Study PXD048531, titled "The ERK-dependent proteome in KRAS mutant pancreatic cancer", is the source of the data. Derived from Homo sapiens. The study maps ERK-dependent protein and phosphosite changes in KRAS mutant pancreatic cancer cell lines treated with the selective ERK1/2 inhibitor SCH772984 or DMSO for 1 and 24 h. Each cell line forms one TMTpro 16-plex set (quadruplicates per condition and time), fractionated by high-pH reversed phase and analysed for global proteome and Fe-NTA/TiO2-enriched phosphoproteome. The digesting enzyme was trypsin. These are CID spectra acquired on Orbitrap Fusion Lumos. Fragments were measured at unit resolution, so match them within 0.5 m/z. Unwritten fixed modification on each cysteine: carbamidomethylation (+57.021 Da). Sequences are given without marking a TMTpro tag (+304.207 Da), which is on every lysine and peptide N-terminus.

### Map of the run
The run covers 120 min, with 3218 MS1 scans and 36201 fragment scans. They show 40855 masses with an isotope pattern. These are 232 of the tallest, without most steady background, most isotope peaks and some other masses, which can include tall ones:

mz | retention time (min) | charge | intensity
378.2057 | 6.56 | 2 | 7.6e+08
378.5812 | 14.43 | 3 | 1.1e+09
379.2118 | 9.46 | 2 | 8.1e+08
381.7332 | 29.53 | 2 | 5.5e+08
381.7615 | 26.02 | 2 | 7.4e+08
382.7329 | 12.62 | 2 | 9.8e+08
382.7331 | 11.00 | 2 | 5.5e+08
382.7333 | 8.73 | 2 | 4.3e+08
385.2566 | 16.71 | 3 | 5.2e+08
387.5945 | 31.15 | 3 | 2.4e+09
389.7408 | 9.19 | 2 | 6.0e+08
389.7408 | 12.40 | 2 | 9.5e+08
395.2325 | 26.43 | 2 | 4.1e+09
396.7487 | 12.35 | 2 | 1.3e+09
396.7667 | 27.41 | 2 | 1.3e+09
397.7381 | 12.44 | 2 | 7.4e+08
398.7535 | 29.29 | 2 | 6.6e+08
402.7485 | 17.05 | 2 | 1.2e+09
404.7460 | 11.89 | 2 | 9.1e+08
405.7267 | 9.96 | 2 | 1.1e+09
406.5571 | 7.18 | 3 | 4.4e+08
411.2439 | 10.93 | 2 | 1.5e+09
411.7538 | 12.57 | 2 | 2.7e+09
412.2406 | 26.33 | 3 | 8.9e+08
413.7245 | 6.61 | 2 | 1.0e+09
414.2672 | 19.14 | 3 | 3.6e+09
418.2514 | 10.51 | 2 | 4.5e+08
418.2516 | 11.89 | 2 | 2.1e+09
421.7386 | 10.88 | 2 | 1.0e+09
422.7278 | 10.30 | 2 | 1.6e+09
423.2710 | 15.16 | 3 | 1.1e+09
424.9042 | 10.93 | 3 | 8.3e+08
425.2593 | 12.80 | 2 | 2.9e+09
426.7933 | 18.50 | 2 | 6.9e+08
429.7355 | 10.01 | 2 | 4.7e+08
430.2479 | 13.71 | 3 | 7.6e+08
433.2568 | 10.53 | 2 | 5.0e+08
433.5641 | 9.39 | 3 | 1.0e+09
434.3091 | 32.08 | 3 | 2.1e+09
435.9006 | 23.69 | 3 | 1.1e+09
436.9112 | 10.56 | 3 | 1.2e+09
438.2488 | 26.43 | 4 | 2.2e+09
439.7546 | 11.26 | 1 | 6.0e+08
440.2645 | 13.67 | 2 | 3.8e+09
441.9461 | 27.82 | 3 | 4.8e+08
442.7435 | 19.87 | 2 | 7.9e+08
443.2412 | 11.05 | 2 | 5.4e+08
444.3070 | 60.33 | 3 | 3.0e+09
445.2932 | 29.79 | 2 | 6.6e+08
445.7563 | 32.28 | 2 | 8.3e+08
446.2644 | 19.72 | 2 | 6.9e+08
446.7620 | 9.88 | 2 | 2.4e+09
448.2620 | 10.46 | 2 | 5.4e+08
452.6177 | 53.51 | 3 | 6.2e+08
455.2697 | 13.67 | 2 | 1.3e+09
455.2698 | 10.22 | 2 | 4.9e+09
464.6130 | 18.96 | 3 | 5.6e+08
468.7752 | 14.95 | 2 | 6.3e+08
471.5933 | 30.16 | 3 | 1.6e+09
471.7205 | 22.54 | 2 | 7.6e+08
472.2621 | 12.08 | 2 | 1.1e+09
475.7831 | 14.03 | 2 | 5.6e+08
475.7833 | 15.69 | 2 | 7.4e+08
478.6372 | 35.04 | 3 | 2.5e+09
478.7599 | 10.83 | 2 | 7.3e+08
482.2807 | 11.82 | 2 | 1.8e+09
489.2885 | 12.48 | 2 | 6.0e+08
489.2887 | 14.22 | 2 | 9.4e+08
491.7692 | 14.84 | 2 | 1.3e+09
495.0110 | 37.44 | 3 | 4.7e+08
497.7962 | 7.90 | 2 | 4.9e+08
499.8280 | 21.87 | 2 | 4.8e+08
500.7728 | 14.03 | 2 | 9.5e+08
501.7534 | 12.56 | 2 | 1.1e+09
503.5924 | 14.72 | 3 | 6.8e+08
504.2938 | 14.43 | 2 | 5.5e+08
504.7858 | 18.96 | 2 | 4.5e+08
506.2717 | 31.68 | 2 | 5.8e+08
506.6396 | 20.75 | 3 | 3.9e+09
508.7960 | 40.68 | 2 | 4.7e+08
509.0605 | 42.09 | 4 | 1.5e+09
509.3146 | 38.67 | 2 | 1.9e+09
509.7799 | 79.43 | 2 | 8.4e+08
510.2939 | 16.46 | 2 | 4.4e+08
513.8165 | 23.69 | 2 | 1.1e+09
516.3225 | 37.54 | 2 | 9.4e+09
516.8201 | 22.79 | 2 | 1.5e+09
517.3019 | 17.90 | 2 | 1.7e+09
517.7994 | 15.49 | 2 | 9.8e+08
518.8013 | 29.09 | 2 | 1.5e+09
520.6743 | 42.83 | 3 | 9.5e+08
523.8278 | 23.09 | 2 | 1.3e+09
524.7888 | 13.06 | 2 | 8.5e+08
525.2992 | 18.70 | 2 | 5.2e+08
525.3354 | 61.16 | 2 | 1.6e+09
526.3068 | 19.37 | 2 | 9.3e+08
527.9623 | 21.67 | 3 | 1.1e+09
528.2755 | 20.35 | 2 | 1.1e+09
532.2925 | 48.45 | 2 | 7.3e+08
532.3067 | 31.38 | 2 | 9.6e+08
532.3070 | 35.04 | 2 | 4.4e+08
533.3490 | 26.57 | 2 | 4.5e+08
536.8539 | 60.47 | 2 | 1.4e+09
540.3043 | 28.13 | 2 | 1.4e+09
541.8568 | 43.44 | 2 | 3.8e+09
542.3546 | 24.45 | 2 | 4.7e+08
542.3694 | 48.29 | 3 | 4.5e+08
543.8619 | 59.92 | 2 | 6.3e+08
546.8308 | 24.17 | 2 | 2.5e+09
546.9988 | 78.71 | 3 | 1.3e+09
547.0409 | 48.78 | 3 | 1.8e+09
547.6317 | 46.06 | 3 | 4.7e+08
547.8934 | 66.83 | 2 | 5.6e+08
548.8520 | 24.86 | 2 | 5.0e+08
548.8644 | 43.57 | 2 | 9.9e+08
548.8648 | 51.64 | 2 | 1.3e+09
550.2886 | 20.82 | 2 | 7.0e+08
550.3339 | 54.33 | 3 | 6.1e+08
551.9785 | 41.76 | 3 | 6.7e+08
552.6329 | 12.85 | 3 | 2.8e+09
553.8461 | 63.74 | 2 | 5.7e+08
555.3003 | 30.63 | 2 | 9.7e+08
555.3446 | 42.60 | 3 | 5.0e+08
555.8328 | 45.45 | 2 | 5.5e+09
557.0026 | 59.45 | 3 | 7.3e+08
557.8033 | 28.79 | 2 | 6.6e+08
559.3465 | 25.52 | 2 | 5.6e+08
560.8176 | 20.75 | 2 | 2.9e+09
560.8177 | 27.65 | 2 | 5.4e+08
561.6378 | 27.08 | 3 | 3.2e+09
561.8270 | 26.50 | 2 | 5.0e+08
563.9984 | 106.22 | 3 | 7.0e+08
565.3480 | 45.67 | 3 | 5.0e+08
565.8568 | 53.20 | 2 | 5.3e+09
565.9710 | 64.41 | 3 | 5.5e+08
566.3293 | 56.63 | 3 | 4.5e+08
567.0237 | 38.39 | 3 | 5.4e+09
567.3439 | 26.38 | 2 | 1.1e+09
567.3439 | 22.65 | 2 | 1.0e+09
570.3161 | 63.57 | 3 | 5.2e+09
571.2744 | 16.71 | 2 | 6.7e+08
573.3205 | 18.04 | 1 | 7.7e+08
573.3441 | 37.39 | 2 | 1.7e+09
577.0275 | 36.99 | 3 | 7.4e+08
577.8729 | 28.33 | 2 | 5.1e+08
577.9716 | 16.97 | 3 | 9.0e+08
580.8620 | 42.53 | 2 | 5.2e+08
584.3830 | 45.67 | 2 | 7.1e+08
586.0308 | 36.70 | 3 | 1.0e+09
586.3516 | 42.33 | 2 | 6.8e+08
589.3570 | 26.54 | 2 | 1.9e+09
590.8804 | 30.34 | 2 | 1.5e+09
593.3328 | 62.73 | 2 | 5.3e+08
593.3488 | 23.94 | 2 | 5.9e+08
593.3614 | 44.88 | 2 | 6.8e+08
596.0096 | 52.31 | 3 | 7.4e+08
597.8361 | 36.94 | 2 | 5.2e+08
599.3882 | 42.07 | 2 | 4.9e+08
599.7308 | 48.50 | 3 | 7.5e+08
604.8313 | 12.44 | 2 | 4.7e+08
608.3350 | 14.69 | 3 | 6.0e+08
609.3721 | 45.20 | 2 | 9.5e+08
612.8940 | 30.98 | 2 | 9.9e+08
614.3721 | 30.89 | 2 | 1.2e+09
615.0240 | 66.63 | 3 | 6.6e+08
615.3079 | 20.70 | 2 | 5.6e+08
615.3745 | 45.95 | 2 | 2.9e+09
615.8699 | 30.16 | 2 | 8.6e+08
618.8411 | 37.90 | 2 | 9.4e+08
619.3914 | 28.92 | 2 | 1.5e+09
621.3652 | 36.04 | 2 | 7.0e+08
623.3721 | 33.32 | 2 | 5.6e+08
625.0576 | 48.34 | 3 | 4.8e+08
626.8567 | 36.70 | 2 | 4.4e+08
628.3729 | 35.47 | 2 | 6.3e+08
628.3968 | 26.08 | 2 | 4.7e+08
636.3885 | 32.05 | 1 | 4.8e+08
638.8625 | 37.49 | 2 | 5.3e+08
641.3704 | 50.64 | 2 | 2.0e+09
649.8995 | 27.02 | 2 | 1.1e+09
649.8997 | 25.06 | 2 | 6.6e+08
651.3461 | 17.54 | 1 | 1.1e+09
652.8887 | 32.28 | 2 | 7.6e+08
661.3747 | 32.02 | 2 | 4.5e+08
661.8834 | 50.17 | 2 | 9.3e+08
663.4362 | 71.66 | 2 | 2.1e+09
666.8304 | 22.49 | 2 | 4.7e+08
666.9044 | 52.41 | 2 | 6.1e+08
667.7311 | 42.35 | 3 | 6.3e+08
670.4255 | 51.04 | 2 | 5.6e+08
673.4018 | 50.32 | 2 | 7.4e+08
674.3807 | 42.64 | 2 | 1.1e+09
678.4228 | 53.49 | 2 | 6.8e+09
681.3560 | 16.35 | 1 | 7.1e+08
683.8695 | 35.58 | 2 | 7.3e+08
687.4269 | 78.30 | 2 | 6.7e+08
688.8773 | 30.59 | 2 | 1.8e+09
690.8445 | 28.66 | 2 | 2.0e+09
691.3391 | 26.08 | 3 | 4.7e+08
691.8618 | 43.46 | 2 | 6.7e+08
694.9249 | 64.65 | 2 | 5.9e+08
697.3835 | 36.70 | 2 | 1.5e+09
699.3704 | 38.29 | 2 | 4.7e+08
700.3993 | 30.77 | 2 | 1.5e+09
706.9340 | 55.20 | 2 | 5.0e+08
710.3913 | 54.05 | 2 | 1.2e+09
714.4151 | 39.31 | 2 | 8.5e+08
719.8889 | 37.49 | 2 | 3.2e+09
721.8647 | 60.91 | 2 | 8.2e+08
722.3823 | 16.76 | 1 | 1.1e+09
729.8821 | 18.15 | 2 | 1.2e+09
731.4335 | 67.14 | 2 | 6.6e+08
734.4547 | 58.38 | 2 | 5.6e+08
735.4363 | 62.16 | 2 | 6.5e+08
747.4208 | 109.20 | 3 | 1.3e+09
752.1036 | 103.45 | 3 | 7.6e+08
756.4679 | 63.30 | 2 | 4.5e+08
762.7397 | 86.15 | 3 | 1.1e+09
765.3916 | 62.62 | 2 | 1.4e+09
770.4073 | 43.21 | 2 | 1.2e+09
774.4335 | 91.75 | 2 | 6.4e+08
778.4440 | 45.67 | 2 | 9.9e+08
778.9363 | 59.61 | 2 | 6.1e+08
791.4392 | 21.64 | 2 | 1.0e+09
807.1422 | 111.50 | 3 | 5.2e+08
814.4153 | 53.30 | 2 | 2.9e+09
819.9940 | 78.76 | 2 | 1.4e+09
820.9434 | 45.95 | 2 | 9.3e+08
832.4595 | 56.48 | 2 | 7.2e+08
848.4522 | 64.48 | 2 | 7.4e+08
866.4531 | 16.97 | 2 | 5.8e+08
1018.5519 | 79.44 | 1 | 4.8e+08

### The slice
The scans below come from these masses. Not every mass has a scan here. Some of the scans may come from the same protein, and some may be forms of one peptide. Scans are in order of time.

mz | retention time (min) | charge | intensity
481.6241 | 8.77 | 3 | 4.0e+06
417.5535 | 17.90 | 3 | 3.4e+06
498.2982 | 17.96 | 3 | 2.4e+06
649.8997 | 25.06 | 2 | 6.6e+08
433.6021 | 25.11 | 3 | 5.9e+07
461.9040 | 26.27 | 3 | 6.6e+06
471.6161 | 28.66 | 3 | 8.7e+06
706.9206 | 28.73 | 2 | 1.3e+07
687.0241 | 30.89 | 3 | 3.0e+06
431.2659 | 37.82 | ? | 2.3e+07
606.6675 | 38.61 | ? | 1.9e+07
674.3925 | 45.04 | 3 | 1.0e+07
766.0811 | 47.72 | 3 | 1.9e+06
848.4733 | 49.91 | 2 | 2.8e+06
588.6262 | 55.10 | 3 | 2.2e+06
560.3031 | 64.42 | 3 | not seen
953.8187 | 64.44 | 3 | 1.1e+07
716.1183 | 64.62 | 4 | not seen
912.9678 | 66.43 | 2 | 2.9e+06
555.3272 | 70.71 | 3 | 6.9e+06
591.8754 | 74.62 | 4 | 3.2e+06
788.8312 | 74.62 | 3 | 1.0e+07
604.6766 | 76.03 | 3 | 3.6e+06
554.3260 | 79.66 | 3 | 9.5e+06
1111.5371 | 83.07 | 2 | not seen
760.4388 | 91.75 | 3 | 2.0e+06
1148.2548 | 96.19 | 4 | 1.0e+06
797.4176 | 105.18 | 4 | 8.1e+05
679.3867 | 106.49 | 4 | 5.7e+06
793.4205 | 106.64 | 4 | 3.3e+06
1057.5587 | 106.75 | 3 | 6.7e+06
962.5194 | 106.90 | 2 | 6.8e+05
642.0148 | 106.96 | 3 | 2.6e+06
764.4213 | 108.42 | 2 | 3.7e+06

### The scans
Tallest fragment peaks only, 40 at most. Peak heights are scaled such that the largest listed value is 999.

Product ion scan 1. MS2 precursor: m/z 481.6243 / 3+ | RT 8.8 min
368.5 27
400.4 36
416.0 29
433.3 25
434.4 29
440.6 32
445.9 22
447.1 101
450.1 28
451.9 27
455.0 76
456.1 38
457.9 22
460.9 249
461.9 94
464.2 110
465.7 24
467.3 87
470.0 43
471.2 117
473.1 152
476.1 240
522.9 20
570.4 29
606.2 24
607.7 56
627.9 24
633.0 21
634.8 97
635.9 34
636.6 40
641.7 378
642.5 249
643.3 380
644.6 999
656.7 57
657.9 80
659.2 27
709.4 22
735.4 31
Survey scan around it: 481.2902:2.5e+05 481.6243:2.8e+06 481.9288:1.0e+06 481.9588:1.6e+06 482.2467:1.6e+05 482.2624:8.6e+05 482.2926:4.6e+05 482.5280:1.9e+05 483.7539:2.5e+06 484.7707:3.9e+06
Ions assigned:
ion	m/z
b1	433.3
b7 2+	634.8
b5	735.4
Proposed peptide: QSASGTKR
Confidence: probable, 90%
From: ATP-dependent 6-phosphofructokinase, platelet type (PFKP, Q01813) (or a close relative)

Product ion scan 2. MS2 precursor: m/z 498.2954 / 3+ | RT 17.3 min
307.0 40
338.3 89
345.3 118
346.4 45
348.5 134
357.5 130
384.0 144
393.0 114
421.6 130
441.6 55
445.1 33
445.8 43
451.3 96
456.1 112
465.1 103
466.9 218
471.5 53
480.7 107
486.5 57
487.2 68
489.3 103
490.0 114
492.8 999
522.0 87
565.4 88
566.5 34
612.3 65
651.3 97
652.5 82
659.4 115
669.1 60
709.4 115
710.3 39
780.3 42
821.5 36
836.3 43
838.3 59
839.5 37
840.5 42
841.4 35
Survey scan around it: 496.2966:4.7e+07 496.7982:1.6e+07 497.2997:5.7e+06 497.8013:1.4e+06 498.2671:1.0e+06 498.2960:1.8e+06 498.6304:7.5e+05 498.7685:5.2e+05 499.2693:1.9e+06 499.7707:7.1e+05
Ions assigned:
ion	m/z
b4 2+	357.5
b5-H2O 2+	384.0
b5 2+	393.0
b6 2+	421.6
y1	451.3
b7 2+	465.1
b8 2+	522.0
y2	565.4
b3	612.3
y4	709.4
y4 iso1	710.3
Proposed peptide: GHITAGSNK
Confidence: secure, 99%
From: Prostaglandin reductase 2 (PTGR2, Q8N8N7)

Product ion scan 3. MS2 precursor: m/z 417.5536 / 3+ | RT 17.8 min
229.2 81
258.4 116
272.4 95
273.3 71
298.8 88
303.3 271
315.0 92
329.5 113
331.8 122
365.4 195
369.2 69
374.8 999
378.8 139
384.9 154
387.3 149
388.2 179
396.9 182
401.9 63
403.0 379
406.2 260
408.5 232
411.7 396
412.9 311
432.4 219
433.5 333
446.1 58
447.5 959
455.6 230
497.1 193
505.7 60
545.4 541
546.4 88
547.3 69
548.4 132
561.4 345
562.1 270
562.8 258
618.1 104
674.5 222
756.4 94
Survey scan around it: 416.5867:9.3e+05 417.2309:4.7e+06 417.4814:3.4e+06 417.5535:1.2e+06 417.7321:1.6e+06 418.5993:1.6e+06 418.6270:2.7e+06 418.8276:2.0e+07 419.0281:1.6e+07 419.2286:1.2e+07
Ions assigned: none made
Proposed peptide: none found

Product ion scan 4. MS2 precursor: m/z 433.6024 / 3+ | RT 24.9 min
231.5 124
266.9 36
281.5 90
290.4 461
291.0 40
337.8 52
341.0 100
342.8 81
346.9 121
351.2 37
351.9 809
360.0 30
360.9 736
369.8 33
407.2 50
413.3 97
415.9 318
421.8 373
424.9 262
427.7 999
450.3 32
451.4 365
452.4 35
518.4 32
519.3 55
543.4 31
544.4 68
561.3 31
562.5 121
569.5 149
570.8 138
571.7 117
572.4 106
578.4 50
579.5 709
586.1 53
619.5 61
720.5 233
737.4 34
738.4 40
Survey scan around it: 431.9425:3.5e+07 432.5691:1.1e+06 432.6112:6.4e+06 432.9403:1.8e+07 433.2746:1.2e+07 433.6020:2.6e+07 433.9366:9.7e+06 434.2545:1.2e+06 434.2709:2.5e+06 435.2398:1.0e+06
Ions assigned:
ion	m/z
b2 2+	231.5
y2 2+	290.4
y3 2+	341.0
b5-H2O 2+	351.9
b5 2+	360.9
b6-H2O 2+	415.9
b6 2+	424.9
precursor-H2O 3+	427.7
y1	451.4
y1 iso1	452.4
b3-H2O	544.4
b3	562.5
y2	579.5
b4	619.5
b5	720.5
Proposed peptide: GVTGTQK
Confidence: secure, 98%
From: E3 ubiquitin-protein ligase HECW2 (HECW2, Q9P2P5)

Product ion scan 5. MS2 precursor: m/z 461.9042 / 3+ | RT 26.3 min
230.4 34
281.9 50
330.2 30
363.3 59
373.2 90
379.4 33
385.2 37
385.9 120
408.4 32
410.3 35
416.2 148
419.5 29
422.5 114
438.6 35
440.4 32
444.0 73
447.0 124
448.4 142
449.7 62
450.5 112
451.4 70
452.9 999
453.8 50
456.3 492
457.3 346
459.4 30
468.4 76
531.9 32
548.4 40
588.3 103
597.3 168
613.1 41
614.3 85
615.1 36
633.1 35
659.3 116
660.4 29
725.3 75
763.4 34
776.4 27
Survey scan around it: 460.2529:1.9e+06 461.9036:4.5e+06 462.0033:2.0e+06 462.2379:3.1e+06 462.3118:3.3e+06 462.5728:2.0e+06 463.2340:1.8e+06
Ions assigned:
ion	m/z
y5 2+	330.2
a1	440.4
precursor-H2O 3+	456.3
b6 2+	531.9
y4	588.3
b2	597.3
y5	659.3
y5 iso1	660.4
b3	725.3
Proposed peptide: YEQAEHFR
Confidence: secure, 99%
From: Nephrocystin-3 (NPHP3, Q7Z494)

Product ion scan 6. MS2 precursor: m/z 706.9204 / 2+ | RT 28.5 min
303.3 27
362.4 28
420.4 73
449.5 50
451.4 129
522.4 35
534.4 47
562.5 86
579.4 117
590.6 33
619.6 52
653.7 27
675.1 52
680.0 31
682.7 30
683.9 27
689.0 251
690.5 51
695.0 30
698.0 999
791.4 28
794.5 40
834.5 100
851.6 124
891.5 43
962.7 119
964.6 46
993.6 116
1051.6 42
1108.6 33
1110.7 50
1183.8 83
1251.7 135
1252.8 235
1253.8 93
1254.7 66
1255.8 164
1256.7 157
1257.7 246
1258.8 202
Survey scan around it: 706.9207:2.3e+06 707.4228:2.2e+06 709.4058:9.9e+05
Ions assigned:
ion	m/z
b1	362.4
b2	449.5
y1	451.4
y2	522.4
a3	534.4
b3	562.5
y3	579.4
b4	619.6
y4-NH3	690.5
precursor-H2O 2+	698.0
y5	794.5
b6	834.5
y6	851.6
b7	891.5
b8	962.7
y7	964.6
y8	1051.6
Proposed peptide: GSLGSQGAK
Confidence: secure, 99%
From: Treacle protein (TCOF1, Q13428)

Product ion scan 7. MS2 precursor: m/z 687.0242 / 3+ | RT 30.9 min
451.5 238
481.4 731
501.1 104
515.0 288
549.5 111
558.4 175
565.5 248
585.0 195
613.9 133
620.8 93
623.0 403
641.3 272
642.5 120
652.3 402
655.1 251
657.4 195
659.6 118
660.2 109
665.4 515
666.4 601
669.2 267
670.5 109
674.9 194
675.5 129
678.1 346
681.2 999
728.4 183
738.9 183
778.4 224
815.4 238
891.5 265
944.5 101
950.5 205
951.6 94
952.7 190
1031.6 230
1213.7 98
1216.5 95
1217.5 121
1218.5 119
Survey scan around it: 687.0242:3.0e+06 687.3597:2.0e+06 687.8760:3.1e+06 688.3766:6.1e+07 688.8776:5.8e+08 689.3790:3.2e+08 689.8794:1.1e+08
Ions assigned:
ion	m/z
y1	451.5
b6 2+	515.0
b7-H2O 2+	549.5
b7 2+	558.4
y2	565.5
y7 2+	585.0
b8-H2O 2+	613.9
b8 2+	623.0
y8 2+	641.3
b9-H2O 2+	657.4
b9 2+	666.4
precursor-H2O 3+	681.2
y3	728.4
b10-H2O 2+	738.9
b4	778.4
y4	815.4
b5	891.5
y5	944.5
y6	1031.6
Proposed peptide: TNEEIHSESYNK
Confidence: secure, 99%
From: Biorientation of chromosomes in cell division protein 1-like 1 (BOD1L1, Q8NFC6)

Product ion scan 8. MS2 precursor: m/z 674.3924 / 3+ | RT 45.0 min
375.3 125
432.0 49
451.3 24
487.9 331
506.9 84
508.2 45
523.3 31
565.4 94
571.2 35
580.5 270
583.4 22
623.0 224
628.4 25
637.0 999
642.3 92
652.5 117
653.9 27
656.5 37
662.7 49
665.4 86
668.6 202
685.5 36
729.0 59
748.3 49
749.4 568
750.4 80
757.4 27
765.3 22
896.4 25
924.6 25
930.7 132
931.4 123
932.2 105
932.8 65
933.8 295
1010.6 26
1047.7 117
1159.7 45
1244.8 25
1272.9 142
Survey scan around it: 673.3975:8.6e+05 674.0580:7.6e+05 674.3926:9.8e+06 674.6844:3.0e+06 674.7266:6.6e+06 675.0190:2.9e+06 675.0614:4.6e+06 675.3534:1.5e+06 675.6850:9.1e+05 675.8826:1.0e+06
Ions assigned:
ion	m/z
y5 2+	375.3
y6 2+	432.0
y1	451.3
b6 2+	487.9
b7 2+	523.3
y3	565.4
b8 2+	580.5
b9 2+	637.0
y4	652.5
precursor-H2O 3+	668.6
b10 2+	685.5
b11 2+	729.0
y5	749.4
y5 iso1	750.4
b12 2+	757.4
y8	1047.7
b8	1159.7
b9	1272.9
Proposed peptide: RIPSTDANLPSGGK
Confidence: secure, 99%
From: Ras-related protein Rab-22A (RAB22A, Q9UL26)

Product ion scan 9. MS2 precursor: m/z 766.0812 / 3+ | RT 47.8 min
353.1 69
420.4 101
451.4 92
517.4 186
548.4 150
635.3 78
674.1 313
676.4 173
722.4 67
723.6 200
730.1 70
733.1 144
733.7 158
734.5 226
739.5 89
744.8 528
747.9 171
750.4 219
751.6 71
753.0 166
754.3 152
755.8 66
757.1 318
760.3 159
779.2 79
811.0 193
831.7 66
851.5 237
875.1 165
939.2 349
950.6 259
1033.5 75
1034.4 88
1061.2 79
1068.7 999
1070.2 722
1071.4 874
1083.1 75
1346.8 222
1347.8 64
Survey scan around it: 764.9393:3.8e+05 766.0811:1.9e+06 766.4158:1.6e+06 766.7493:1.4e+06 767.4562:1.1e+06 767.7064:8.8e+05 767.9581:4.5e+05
Ions assigned:
ion	m/z
y3 2+	353.1
b1	420.4
y1	451.4
y6 2+	517.4
y2	548.4
b4	635.3
y9 2+	674.1
b5	722.4
y10 2+ or b12-H2O 2+	723.6
precursor-H2O 3+	760.3
y11-H2O 2+	779.2
y12 2+	831.7
b6	851.5
b14 2+	875.1
y15 2+	939.2
b7	950.6
y9	1346.8
y9 iso1	1347.8
Proposed peptide: DGSASEVPSELSERPK
Confidence: secure, 99%
From: Small integral membrane protein 26 (SMIM26, A0A096LP01)

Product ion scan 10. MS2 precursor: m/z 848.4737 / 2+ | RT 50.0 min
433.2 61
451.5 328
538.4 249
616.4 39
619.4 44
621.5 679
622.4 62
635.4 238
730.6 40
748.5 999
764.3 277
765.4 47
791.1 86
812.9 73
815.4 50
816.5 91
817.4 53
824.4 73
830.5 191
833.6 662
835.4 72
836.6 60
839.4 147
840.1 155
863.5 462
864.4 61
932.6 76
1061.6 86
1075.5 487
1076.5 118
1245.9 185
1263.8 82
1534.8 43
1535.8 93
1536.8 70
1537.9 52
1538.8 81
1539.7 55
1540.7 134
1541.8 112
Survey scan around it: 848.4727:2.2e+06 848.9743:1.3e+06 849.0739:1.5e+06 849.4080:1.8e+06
Ions assigned:
ion	m/z
b1	433.2
y1	451.5
y3	621.5
y3 iso1	622.4
b3	635.4
b4	764.3
b4 iso1	765.4
y5-H2O	815.4
y5-NH3	816.5
y5-NH3 iso1	817.4
y5	833.6
a5	835.4
precursor-H2O 2+	839.4
b5	863.5
b5 iso1	864.4
y7	1061.6
b7	1075.5
b7 iso1	1076.5
y9	1263.8
Proposed peptide: QSDEVPDGIK
Confidence: secure, 99%
From: ERO1-like protein alpha (ERO1A, Q96HE7)

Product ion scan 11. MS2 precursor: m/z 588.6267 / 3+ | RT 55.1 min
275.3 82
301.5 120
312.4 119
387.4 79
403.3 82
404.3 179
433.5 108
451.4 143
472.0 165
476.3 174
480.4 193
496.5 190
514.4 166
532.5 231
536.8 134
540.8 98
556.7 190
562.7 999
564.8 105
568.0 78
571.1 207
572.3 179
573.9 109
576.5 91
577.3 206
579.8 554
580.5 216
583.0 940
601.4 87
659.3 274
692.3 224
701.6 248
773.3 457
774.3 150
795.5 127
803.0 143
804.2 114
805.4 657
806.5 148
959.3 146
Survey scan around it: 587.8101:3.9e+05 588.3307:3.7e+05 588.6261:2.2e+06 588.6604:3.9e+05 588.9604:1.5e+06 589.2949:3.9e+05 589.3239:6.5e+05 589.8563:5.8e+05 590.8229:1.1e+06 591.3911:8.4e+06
Ions assigned:
ion	m/z
y6 2+	387.4
y7 2+	480.4
b5 2+	496.5
b2-H2O	514.4
y8 2+	536.8
y5	659.3
b3	692.3
y6	773.3
y6 iso1	774.3
b10 2+	795.5
b4	805.4
b4 iso1	806.5
y7	959.3
Proposed peptide: QVCLWNSMEHR
Confidence: secure, 99%
From: Echinoderm microtubule-associated protein-like 4 (EML4, Q9HC35)

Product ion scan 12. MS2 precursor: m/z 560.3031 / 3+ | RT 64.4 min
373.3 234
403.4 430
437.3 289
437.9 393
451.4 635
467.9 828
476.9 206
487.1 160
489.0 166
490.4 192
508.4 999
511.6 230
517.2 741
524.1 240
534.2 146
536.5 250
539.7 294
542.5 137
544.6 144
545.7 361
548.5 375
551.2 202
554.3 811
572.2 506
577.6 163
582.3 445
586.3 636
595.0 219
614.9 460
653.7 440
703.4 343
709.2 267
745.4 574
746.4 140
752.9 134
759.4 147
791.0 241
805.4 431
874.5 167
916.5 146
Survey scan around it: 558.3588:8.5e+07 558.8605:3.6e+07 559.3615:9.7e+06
Ions assigned:
ion	m/z
b5 2+	403.4
y4 2+	437.3
y1	451.4
b6-H2O 2+	467.9
b6 2+	476.9
y5 2+	487.1
a2	508.4
b7 2+	534.2
y6 2+	536.5
precursor-H2O 3+	554.3
y7 2+	572.2
b5	805.4
Proposed peptide: ACAVVFDCK via the M+1 peak
Confidence: uncertain, 60%
Also possible: something else - uncertain, 40%
From: GTP-binding protein GEM (GEM, P55040) (or a close relative), if the peptide is right

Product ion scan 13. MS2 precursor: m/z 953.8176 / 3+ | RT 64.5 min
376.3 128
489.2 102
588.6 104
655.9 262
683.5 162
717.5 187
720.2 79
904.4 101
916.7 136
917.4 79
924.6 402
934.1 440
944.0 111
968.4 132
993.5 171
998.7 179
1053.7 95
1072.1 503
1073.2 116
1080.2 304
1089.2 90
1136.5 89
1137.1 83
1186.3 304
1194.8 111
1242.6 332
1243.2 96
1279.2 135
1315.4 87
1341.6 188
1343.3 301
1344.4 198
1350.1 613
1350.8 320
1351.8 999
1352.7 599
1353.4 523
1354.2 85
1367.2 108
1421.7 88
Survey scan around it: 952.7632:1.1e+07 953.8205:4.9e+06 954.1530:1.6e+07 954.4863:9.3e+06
Ions assigned:
ion	m/z
b1	376.3
y4 or b2	489.2
b3	588.6
y12 2+	655.9
y6	683.5
b4	717.5
y13 2+	720.2
b13 2+	904.4
y9	924.6
y17 2+	934.1
b14 2+	968.4
b6	993.5
y18 2+	998.7
y10	1053.7
y19 2+	1072.1
b17-H2O 2+	1080.2
b17 2+	1089.2
y20 2+	1136.5
y21 2+ or b19 2+	1186.3
b8	1194.8
y22 2+	1242.6
b21 2+	1279.2
b22 2+	1343.3
Proposed peptide: ALVEFESNPEETREPGSPPSVQR
Confidence: secure, 99%
From: Coiled-coil domain-containing protein 86 (CCDC86, Q9H6F5)

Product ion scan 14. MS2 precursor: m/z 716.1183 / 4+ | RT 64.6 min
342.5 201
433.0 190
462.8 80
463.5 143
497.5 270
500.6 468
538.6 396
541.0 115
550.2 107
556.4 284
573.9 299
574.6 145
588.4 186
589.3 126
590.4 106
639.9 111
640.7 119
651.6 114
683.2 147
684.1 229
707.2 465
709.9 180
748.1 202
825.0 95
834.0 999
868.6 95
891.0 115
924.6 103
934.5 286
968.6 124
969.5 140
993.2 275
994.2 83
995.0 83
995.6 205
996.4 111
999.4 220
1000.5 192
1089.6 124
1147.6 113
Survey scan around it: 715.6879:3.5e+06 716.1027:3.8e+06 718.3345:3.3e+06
Ions assigned:
ion	m/z
y9 2+	462.8
y6	683.2
b14 2+	968.6
b6	993.2
b6 iso1	994.2
Proposed peptide: ALVEFESNPEETREPGSPPSVQR via the M+2 peak
Confidence: outside chance, 35%
Also possible: something else - favoured, 65%
From: Coiled-coil domain-containing protein 86 (CCDC86, Q9H6F5), if the peptide is right

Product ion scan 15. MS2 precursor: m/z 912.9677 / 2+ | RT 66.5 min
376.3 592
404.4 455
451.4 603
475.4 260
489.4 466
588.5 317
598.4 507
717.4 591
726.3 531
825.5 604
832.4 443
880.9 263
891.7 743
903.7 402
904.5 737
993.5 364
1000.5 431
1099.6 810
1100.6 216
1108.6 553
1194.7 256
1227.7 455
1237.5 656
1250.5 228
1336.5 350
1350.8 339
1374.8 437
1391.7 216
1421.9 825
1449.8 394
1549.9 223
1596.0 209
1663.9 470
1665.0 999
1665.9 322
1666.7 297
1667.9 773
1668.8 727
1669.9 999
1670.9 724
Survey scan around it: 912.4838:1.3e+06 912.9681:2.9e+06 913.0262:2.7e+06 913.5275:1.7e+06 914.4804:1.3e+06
Against scan 13, the neutral mass is about 1034.51 Da lighter. Shared peaks include that scan's b1, b3, b4, b6 and b8.
Ions assigned:
ion	m/z
b1	376.3
b2	489.4
b3	588.5
b4	717.4
y7	832.4
precursor-H2O 2+	903.7
b6	993.5
y9	1108.6
b8	1194.7
y10	1237.5
y11	1336.5
y12	1449.8
b11	1549.9
Proposed peptide: ALVEFESNPEETR
Confidence: secure, 99%
From: Coiled-coil domain-containing protein 86 (CCDC86, Q9H6F5)

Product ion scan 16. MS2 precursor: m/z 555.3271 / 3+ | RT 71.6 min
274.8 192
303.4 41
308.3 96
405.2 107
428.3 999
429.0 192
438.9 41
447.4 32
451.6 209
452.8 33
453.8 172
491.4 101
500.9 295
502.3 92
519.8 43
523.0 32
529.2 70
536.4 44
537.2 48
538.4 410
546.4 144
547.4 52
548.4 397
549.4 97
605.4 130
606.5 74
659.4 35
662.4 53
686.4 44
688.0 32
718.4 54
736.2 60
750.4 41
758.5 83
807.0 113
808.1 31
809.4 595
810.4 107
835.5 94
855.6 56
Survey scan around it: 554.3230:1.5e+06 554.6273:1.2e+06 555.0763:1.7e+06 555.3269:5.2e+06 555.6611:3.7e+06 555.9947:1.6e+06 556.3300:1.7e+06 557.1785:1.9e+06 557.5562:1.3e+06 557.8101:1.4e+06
Ions assigned:
ion	m/z
y2 2+ or b2 2+	274.8
b4 2+	405.2
y5 2+	428.3
b5 2+	453.8
y2 or b2	548.4
b3	662.4
y4	758.5
b4	809.4
b4 iso1	810.4
y5	855.6
Proposed peptide: ENNFPPLPK
Confidence: secure, 99%
From: Secretory carrier-associated membrane protein 4 (SCAMP4, Q969E2)

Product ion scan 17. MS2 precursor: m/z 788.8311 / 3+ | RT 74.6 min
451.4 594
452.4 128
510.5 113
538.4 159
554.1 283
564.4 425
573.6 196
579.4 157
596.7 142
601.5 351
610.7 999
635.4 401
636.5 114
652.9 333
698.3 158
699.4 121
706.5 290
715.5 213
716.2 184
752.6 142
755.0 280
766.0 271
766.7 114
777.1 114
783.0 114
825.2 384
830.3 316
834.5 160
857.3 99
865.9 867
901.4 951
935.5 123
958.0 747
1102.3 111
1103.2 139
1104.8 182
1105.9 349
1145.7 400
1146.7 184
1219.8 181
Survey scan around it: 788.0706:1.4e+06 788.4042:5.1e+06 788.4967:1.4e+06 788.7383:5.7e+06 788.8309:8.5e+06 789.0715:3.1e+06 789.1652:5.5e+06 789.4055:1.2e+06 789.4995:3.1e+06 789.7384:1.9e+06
Ions assigned:
ion	m/z
y1	451.4
y1 iso1	452.4
b4 2+	510.5
b5 2+	554.1
y2	564.4
y8 2+	573.6
b6 2+	610.7
y3	635.4
y3 iso1	636.5
y4	706.5
b8 2+	715.5
b9 2+	766.0
precursor-H2O 3+	783.0
b10 2+	830.3
y5	834.5
b11 2+	865.9
b12 2+	901.4
y6	935.5
b13 2+	958.0
y8	1145.7
y8 iso1	1146.7
b6	1219.8
Proposed peptide: KNPASLPLTQAALK
Confidence: secure, 99%
From: Treacle protein (TCOF1, Q13428)

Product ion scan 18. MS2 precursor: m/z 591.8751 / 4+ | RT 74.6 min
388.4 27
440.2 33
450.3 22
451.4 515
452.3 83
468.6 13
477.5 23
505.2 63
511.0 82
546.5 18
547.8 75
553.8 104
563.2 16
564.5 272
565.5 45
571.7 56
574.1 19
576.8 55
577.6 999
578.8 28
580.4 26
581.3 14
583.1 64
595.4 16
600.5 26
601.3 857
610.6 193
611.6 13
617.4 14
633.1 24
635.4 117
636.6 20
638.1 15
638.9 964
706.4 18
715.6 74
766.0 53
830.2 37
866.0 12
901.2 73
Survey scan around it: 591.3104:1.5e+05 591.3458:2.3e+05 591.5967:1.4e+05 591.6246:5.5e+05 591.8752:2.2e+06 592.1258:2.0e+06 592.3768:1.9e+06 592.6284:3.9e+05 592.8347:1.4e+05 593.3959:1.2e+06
Same neutral mass as scan 17, at another charge and at about the same time. The peaks in common include that scan's b6 2+, b8 2+, b9 2+, b10 2+, b12 2+, y1, y2 and y3.
Ions assigned:
ion	m/z
y1	451.4
y1 iso1	452.3
b5 2+	553.8
y2	564.5
y2 iso1	565.5
b6 2+	610.6
y3	635.4
y3 iso1	636.6
b8 2+	715.6
b9 2+	766.0
b10 2+	830.2
b12 2+	901.2
Proposed peptide: KNPASLPLTQAALK
Confidence: secure, 99%
From: Treacle protein (TCOF1, Q13428)

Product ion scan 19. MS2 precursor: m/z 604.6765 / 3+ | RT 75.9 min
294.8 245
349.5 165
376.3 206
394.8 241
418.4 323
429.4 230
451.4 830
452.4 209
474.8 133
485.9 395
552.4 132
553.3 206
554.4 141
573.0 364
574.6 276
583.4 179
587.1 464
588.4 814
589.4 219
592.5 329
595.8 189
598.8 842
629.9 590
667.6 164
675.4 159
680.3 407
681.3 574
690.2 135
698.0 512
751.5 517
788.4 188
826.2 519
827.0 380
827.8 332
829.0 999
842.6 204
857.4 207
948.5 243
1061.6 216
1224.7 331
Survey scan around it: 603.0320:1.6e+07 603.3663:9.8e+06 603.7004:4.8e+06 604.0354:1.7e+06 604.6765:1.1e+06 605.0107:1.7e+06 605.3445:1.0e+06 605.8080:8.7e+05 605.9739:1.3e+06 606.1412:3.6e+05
Ions assigned:
ion	m/z
y2 2+	294.8
y3 2+	376.3
b4 2+	394.8
b1	418.4
y1	451.4
y1 iso1	452.4
b5 2+	474.8
y2	588.4
y2 iso1	589.4
precursor-H2O 3+	598.8
b3	675.4
b8 2+	681.3
y8 2+	698.0
y3	751.5
b4	788.4
b5	948.5
b6	1061.6
b7	1224.7
Proposed peptide: LPCLCIYHK
Confidence: secure, 99%
From: E3 ubiquitin-protein ligase ZNRF1 (ZNRF1, Q8ND25) (or a close relative)

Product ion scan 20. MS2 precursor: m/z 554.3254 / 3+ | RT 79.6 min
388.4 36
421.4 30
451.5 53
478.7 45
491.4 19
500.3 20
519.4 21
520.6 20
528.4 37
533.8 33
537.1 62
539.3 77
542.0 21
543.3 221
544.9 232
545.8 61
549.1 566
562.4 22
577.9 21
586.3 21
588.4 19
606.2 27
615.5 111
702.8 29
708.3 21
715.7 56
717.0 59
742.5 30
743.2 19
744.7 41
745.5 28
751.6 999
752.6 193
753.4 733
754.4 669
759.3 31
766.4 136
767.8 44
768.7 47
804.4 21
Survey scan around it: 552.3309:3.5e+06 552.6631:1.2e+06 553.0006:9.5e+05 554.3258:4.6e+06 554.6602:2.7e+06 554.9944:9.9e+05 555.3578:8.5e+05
Ions assigned: none made
Proposed peptide: none found

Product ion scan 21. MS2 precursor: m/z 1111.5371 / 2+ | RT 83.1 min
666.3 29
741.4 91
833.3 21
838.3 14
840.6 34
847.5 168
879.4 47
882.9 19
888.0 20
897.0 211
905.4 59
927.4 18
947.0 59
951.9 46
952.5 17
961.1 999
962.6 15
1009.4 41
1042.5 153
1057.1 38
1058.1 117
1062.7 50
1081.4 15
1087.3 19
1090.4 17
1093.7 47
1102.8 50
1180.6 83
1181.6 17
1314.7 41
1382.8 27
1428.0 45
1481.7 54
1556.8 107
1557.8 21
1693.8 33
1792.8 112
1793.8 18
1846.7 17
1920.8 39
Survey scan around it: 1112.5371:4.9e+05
Ions assigned:
ion	m/z
y5	666.3
b4	741.4
b5	840.6
b13 2+	847.5
b14 2+	897.0
b15 2+	961.1
b7	1042.5
y9	1093.7
y10	1180.6
y10 iso1	1181.6
b10	1314.7
y12	1382.8
y13	1481.7
b12	1556.8
b12 iso1	1557.8
b13	1693.8
b14	1792.8
b14 iso1	1793.8
Proposed peptide: ASYDVSDSGQLEHVQPW
Confidence: secure, 99%
From: ATP-dependent 6-phosphofructokinase, platelet type (PFKP, Q01813)

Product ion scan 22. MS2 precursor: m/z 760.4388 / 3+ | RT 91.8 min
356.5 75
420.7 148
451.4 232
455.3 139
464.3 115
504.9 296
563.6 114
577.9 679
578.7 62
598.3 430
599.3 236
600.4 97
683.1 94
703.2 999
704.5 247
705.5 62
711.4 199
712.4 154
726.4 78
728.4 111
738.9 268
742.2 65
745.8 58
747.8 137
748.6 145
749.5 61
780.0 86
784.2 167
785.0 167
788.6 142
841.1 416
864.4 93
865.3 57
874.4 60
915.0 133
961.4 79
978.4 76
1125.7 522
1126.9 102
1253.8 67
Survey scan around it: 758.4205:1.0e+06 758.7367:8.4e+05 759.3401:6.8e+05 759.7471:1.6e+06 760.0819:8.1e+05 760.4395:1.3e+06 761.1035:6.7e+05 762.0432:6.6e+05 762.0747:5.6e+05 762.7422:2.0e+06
Ions assigned:
ion	m/z
b4 2+	356.5
b5 2+	420.7
y4-NH3 or b6-H2O 2+	455.3
b6 2+	464.3
y10 2+	563.6
b8 2+	577.9
b10 2+	683.1
b4	711.4
b11 2+	726.4
b15 2+	961.4
y10	1125.7
y10 iso1	1126.9
y11	1253.8
Proposed peptide: AVHVESVQPLSLENLALR
Confidence: probable, 90%
From: Ran guanine nucleotide release factor (RANGRF, Q9HD47)

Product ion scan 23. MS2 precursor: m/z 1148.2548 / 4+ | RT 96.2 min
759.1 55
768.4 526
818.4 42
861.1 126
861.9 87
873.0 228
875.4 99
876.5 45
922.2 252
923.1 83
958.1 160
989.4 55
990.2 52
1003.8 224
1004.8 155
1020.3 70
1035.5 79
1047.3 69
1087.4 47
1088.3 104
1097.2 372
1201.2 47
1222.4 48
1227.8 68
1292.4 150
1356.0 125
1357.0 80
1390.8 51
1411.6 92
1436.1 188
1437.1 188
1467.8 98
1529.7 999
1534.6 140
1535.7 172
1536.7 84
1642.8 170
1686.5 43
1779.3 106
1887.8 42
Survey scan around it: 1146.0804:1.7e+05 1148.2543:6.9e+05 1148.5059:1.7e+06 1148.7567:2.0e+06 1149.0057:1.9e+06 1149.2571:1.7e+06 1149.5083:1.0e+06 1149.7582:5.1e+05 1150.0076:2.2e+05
Ions assigned:
ion	m/z
y7	818.4
y15 2+	861.1
y8	875.4
y8 iso1	876.5
b14 2+	922.2
b15 2+	1003.8
y9	1035.5
b16 2+	1047.3
b21 2+	1356.0
b22 2+	1436.1
y14	1534.6
Proposed peptide: WTPPQDSGGREDIVYSVTCEQCWPESGECGPCEASVR
Confidence: probable, 90%
From: Ephrin type-A receptor 2 (EPHA2, P29317)

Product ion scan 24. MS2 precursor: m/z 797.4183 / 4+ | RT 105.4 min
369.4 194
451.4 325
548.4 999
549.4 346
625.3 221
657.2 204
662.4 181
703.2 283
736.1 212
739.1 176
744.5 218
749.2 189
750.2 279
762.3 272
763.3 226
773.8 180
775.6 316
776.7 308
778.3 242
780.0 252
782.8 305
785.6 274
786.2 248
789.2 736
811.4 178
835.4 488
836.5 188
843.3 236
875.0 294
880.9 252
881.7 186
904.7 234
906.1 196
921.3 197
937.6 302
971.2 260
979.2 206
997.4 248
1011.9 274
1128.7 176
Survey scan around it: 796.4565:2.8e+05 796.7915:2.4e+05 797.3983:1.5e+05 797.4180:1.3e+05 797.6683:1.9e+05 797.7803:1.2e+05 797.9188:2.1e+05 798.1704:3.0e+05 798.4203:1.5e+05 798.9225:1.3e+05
Ions assigned:
ion	m/z
y1	451.4
y2	548.4
y2 iso1	549.4
b9 2+	657.2
y3	662.4
y4	775.6
b12 2+	835.4
y13 2+	880.9
Proposed peptide: TPGTWNHITDQIGM[Oxidation]FSFTGLNPK
Confidence: probable, 90%
From: Aspartate aminotransferase, cytoplasmic (GOT1, P17174)

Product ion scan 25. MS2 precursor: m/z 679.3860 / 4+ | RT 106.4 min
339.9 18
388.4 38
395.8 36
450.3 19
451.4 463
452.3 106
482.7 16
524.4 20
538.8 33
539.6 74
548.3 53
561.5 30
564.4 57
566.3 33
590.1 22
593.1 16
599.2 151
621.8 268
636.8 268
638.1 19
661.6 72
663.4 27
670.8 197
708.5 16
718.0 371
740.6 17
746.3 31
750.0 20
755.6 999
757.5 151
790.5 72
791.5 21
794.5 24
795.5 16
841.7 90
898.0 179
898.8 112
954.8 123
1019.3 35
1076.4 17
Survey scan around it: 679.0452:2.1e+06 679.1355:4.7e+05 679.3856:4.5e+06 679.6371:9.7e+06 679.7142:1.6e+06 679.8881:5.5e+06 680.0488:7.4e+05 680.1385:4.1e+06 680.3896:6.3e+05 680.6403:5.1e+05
Ions assigned:
ion	m/z
y1	451.4
y1 iso1	452.3
y2	564.4
b14 3+	599.2
b15 3+	636.8
y3-NH3	661.6
y16-H2O 3+ or y16-NH3 3+	670.8
b17 3+	718.0
b18 3+	755.6
b11 2+	757.5
y4-NH3	790.5
y4-NH3 iso1	791.5
b13 2+	841.7
b14 2+	898.0
b15 2+	954.8
b16 2+	1019.3
Proposed peptide: HVFWGSGSHTLPALLENLK
Confidence: secure, 98%
From: Transferrin receptor protein 1 (TFRC, P02786)

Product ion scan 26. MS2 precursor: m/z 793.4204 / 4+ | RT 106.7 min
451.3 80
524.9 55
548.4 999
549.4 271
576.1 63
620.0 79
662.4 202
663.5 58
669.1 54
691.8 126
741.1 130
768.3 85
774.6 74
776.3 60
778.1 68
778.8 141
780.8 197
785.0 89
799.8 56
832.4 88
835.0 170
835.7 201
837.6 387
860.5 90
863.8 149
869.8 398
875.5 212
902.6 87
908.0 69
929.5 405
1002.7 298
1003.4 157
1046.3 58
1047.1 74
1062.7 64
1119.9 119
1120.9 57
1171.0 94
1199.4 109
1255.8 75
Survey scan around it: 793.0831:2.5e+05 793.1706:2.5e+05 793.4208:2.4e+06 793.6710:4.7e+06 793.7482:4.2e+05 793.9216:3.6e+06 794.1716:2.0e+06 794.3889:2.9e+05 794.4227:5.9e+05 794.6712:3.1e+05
Against scan 24, this peptide measures about 15.99 Da lighter. The peaks in common include scan 24's b12 2+, y1, y2 and y3.
Ions assigned:
ion	m/z
y1	451.3
y2	548.4
y2 iso1	549.4
y3	662.4
y3 iso1	663.5
b11 2+	778.8
y5	832.4
b12 2+	835.0
y19 3+	837.6
b13 2+ or y13-H2O 2+	863.8
b15 2+	1002.7
b16 2+	1046.3
y7-H2O	1062.7
b17 2+	1119.9
y19 2+	1255.8
Proposed peptide: TPGTWNHITDQIGMFSFTGLNPK
Confidence: secure, 99%
From: Aspartate aminotransferase, cytoplasmic (GOT1, P17174)

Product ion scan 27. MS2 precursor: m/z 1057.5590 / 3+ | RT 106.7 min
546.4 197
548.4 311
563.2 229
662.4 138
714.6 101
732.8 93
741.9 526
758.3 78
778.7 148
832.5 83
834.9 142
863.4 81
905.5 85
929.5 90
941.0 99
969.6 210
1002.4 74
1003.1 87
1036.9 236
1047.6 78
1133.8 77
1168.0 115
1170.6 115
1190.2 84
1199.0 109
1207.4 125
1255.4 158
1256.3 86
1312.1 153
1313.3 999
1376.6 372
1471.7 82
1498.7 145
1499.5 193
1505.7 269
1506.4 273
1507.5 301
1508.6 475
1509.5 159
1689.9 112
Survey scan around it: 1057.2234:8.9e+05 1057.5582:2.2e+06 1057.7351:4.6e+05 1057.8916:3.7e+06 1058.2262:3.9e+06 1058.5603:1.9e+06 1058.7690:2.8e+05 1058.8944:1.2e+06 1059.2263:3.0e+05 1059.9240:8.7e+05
The same neutral mass as scan 26, in a different charge state and at about the same time. The peaks in common include scan 26's b11 2+, b12 2+, b15 2+, y2, y3 and y5.
Ions assigned:
ion	m/z
y2	548.4
y3	662.4
b10 2+	714.6
y4-NH3	758.3
b11 2+	778.7
y5	832.5
b12 2+	834.9
b13 2+ or y13-H2O 2+	863.4
b15 2+	1002.4
b18 2+	1170.6
b19 2+	1199.0
b20 2+	1255.4
b21 2+	1312.1
Proposed peptide: TPGTWNHITDQIGMFSFTGLNPK
Confidence: secure, 99%
From: Aspartate aminotransferase, cytoplasmic (GOT1, P17174)

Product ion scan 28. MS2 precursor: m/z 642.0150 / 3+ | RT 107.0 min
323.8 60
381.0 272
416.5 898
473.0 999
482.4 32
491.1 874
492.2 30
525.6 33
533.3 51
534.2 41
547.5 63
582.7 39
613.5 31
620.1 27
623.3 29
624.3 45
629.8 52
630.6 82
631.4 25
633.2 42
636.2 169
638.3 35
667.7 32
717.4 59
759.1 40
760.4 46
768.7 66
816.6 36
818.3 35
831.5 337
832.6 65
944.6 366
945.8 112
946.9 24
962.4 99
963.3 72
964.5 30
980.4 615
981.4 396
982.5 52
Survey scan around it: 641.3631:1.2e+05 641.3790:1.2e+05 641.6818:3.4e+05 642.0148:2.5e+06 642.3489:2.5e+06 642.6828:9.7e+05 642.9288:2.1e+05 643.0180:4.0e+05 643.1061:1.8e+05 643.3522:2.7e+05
Ions assigned:
ion	m/z
b4 2+	381.0
y4 or y8 2+	491.1
b2	533.3
y9 2+	547.5
y10 2+	582.7
y11-H2O 2+	630.6
precursor-H2O 3+	636.2
y5	638.3
b10 2+	717.4
b4	760.4
b5	831.5
b5 iso1	832.6
b6	944.6
y8-H2O	962.4
y8	980.4
y8 iso1	981.4
Proposed peptide: DLLNALPNMFTNTR
Confidence: probable, 90%
From: Protein transport protein Sec24B (SEC24B, O95487)

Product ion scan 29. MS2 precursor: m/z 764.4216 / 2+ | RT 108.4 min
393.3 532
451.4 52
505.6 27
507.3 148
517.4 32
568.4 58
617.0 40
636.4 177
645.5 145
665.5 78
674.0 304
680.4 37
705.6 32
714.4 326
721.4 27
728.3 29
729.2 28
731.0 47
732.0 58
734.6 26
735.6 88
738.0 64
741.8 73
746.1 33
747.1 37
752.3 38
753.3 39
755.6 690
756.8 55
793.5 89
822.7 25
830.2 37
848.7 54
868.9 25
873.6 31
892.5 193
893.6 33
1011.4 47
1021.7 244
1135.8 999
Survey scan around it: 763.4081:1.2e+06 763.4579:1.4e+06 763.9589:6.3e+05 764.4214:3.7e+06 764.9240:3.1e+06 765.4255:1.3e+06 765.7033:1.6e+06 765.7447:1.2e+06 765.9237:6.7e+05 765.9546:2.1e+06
Ions assigned:
ion	m/z
y4	393.3
y5	507.3
b2	517.4
y6	636.4
b3	680.4
y7	735.6
precursor-H2O 2+	755.6
b4	793.5
y8	848.7
b5	892.5
b5 iso1	893.6
y9	1011.4
b6	1021.7
b7	1135.8
Proposed peptide: LVYLVENPGGY
Confidence: secure, 99%
From: Transferrin receptor protein 1 (TFRC, P02786)

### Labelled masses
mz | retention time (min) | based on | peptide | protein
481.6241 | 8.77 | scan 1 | QSASGTKR | PFKP (or a close relative)
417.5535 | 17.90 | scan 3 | not assigned | -
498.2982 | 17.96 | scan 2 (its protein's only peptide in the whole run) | GHITAGSNK | PTGR2 (rests on one peptide)
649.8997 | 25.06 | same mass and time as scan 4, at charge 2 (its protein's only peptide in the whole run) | GVTGTQK | HECW2 (rests on one peptide)
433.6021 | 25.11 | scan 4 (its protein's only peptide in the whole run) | GVTGTQK | HECW2 (rests on one peptide)
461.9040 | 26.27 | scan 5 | YEQAEHFR | NPHP3
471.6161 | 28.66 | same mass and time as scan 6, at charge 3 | GSLGSQGAK | TCOF1
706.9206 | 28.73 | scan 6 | GSLGSQGAK | TCOF1
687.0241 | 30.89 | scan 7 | TNEEIHSESYNK | BOD1L1
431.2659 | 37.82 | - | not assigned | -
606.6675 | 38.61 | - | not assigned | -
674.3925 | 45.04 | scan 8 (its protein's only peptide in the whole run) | RIPSTDANLPSGGK | RAB22A (rests on one peptide)
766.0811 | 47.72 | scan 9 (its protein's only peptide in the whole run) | DGSASEVPSELSERPK | SMIM26 (rests on one peptide)
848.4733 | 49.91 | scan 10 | QSDEVPDGIK | ERO1A
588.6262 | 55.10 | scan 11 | QVCLWNSMEHR | EML4
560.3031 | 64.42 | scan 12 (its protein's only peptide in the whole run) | ACAVVFDCK via the M+1 peak (uncertain) | GEM (or a close relative), if the peptide is right (rests on one peptide)
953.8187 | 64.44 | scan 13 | ALVEFESNPEETREPGSPPSVQR | CCDC86
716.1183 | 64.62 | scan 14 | ALVEFESNPEETREPGSPPSVQR via the M+2 peak (only a guess) | CCDC86, if the peptide is right
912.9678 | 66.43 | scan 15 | ALVEFESNPEETR | CCDC86
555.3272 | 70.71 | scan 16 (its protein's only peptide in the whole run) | ENNFPPLPK | SCAMP4 (rests on one peptide)
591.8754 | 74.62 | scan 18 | KNPASLPLTQAALK | TCOF1
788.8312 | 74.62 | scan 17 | KNPASLPLTQAALK | TCOF1
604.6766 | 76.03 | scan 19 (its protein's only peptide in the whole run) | LPCLCIYHK | ZNRF1 (or a close relative) (rests on one peptide)
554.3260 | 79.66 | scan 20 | not assigned | -
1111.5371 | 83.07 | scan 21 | ASYDVSDSGQLEHVQPW | PFKP
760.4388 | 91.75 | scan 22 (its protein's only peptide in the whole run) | AVHVESVQPLSLENLALR | RANGRF (rests on one peptide)
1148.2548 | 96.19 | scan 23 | WTPPQDSGGREDIVYSVTCEQCWPESGECGPCEASVR | EPHA2
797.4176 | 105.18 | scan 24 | TPGTWNHITDQIGM[Oxidation]FSFTGLNPK | GOT1
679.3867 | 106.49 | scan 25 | HVFWGSGSHTLPALLENLK | TFRC
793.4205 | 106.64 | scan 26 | TPGTWNHITDQIGMFSFTGLNPK | GOT1
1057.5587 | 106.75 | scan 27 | TPGTWNHITDQIGMFSFTGLNPK | GOT1
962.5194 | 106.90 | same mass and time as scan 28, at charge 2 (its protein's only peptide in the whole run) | DLLNALPNMFTNTR | SEC24B (rests on one peptide)
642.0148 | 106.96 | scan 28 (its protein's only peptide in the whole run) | DLLNALPNMFTNTR | SEC24B (rests on one peptide)
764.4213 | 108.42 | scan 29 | LVYLVENPGGY | TFRC

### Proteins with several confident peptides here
- Scans 1 and 21: 2 peptides of ATP-dependent 6-phosphofructokinase, platelet type (PFKP, Q01813). These scans cover residues 568-575 and 766-782 of its 784 residues. 1 of the peptides could also come from a close relative.
- Scans 6, 17 and 18: 2 peptides of Treacle protein (TCOF1, Q13428). These scans cover residues 1065-1078 and 1406-1414 of its 1488 residues.
- Scans 13 and 15: 2 peptides of Coiled-coil domain-containing protein 86 (CCDC86, Q9H6F5). These scans cover residues 31-53 of its 360 residues. Scan 14 may belong here too.
- Scans 25 and 29: 2 peptides of Transferrin receptor protein 1 (TFRC, P02786). These scans cover residues 209-219 and 699-717 of its 760 residues.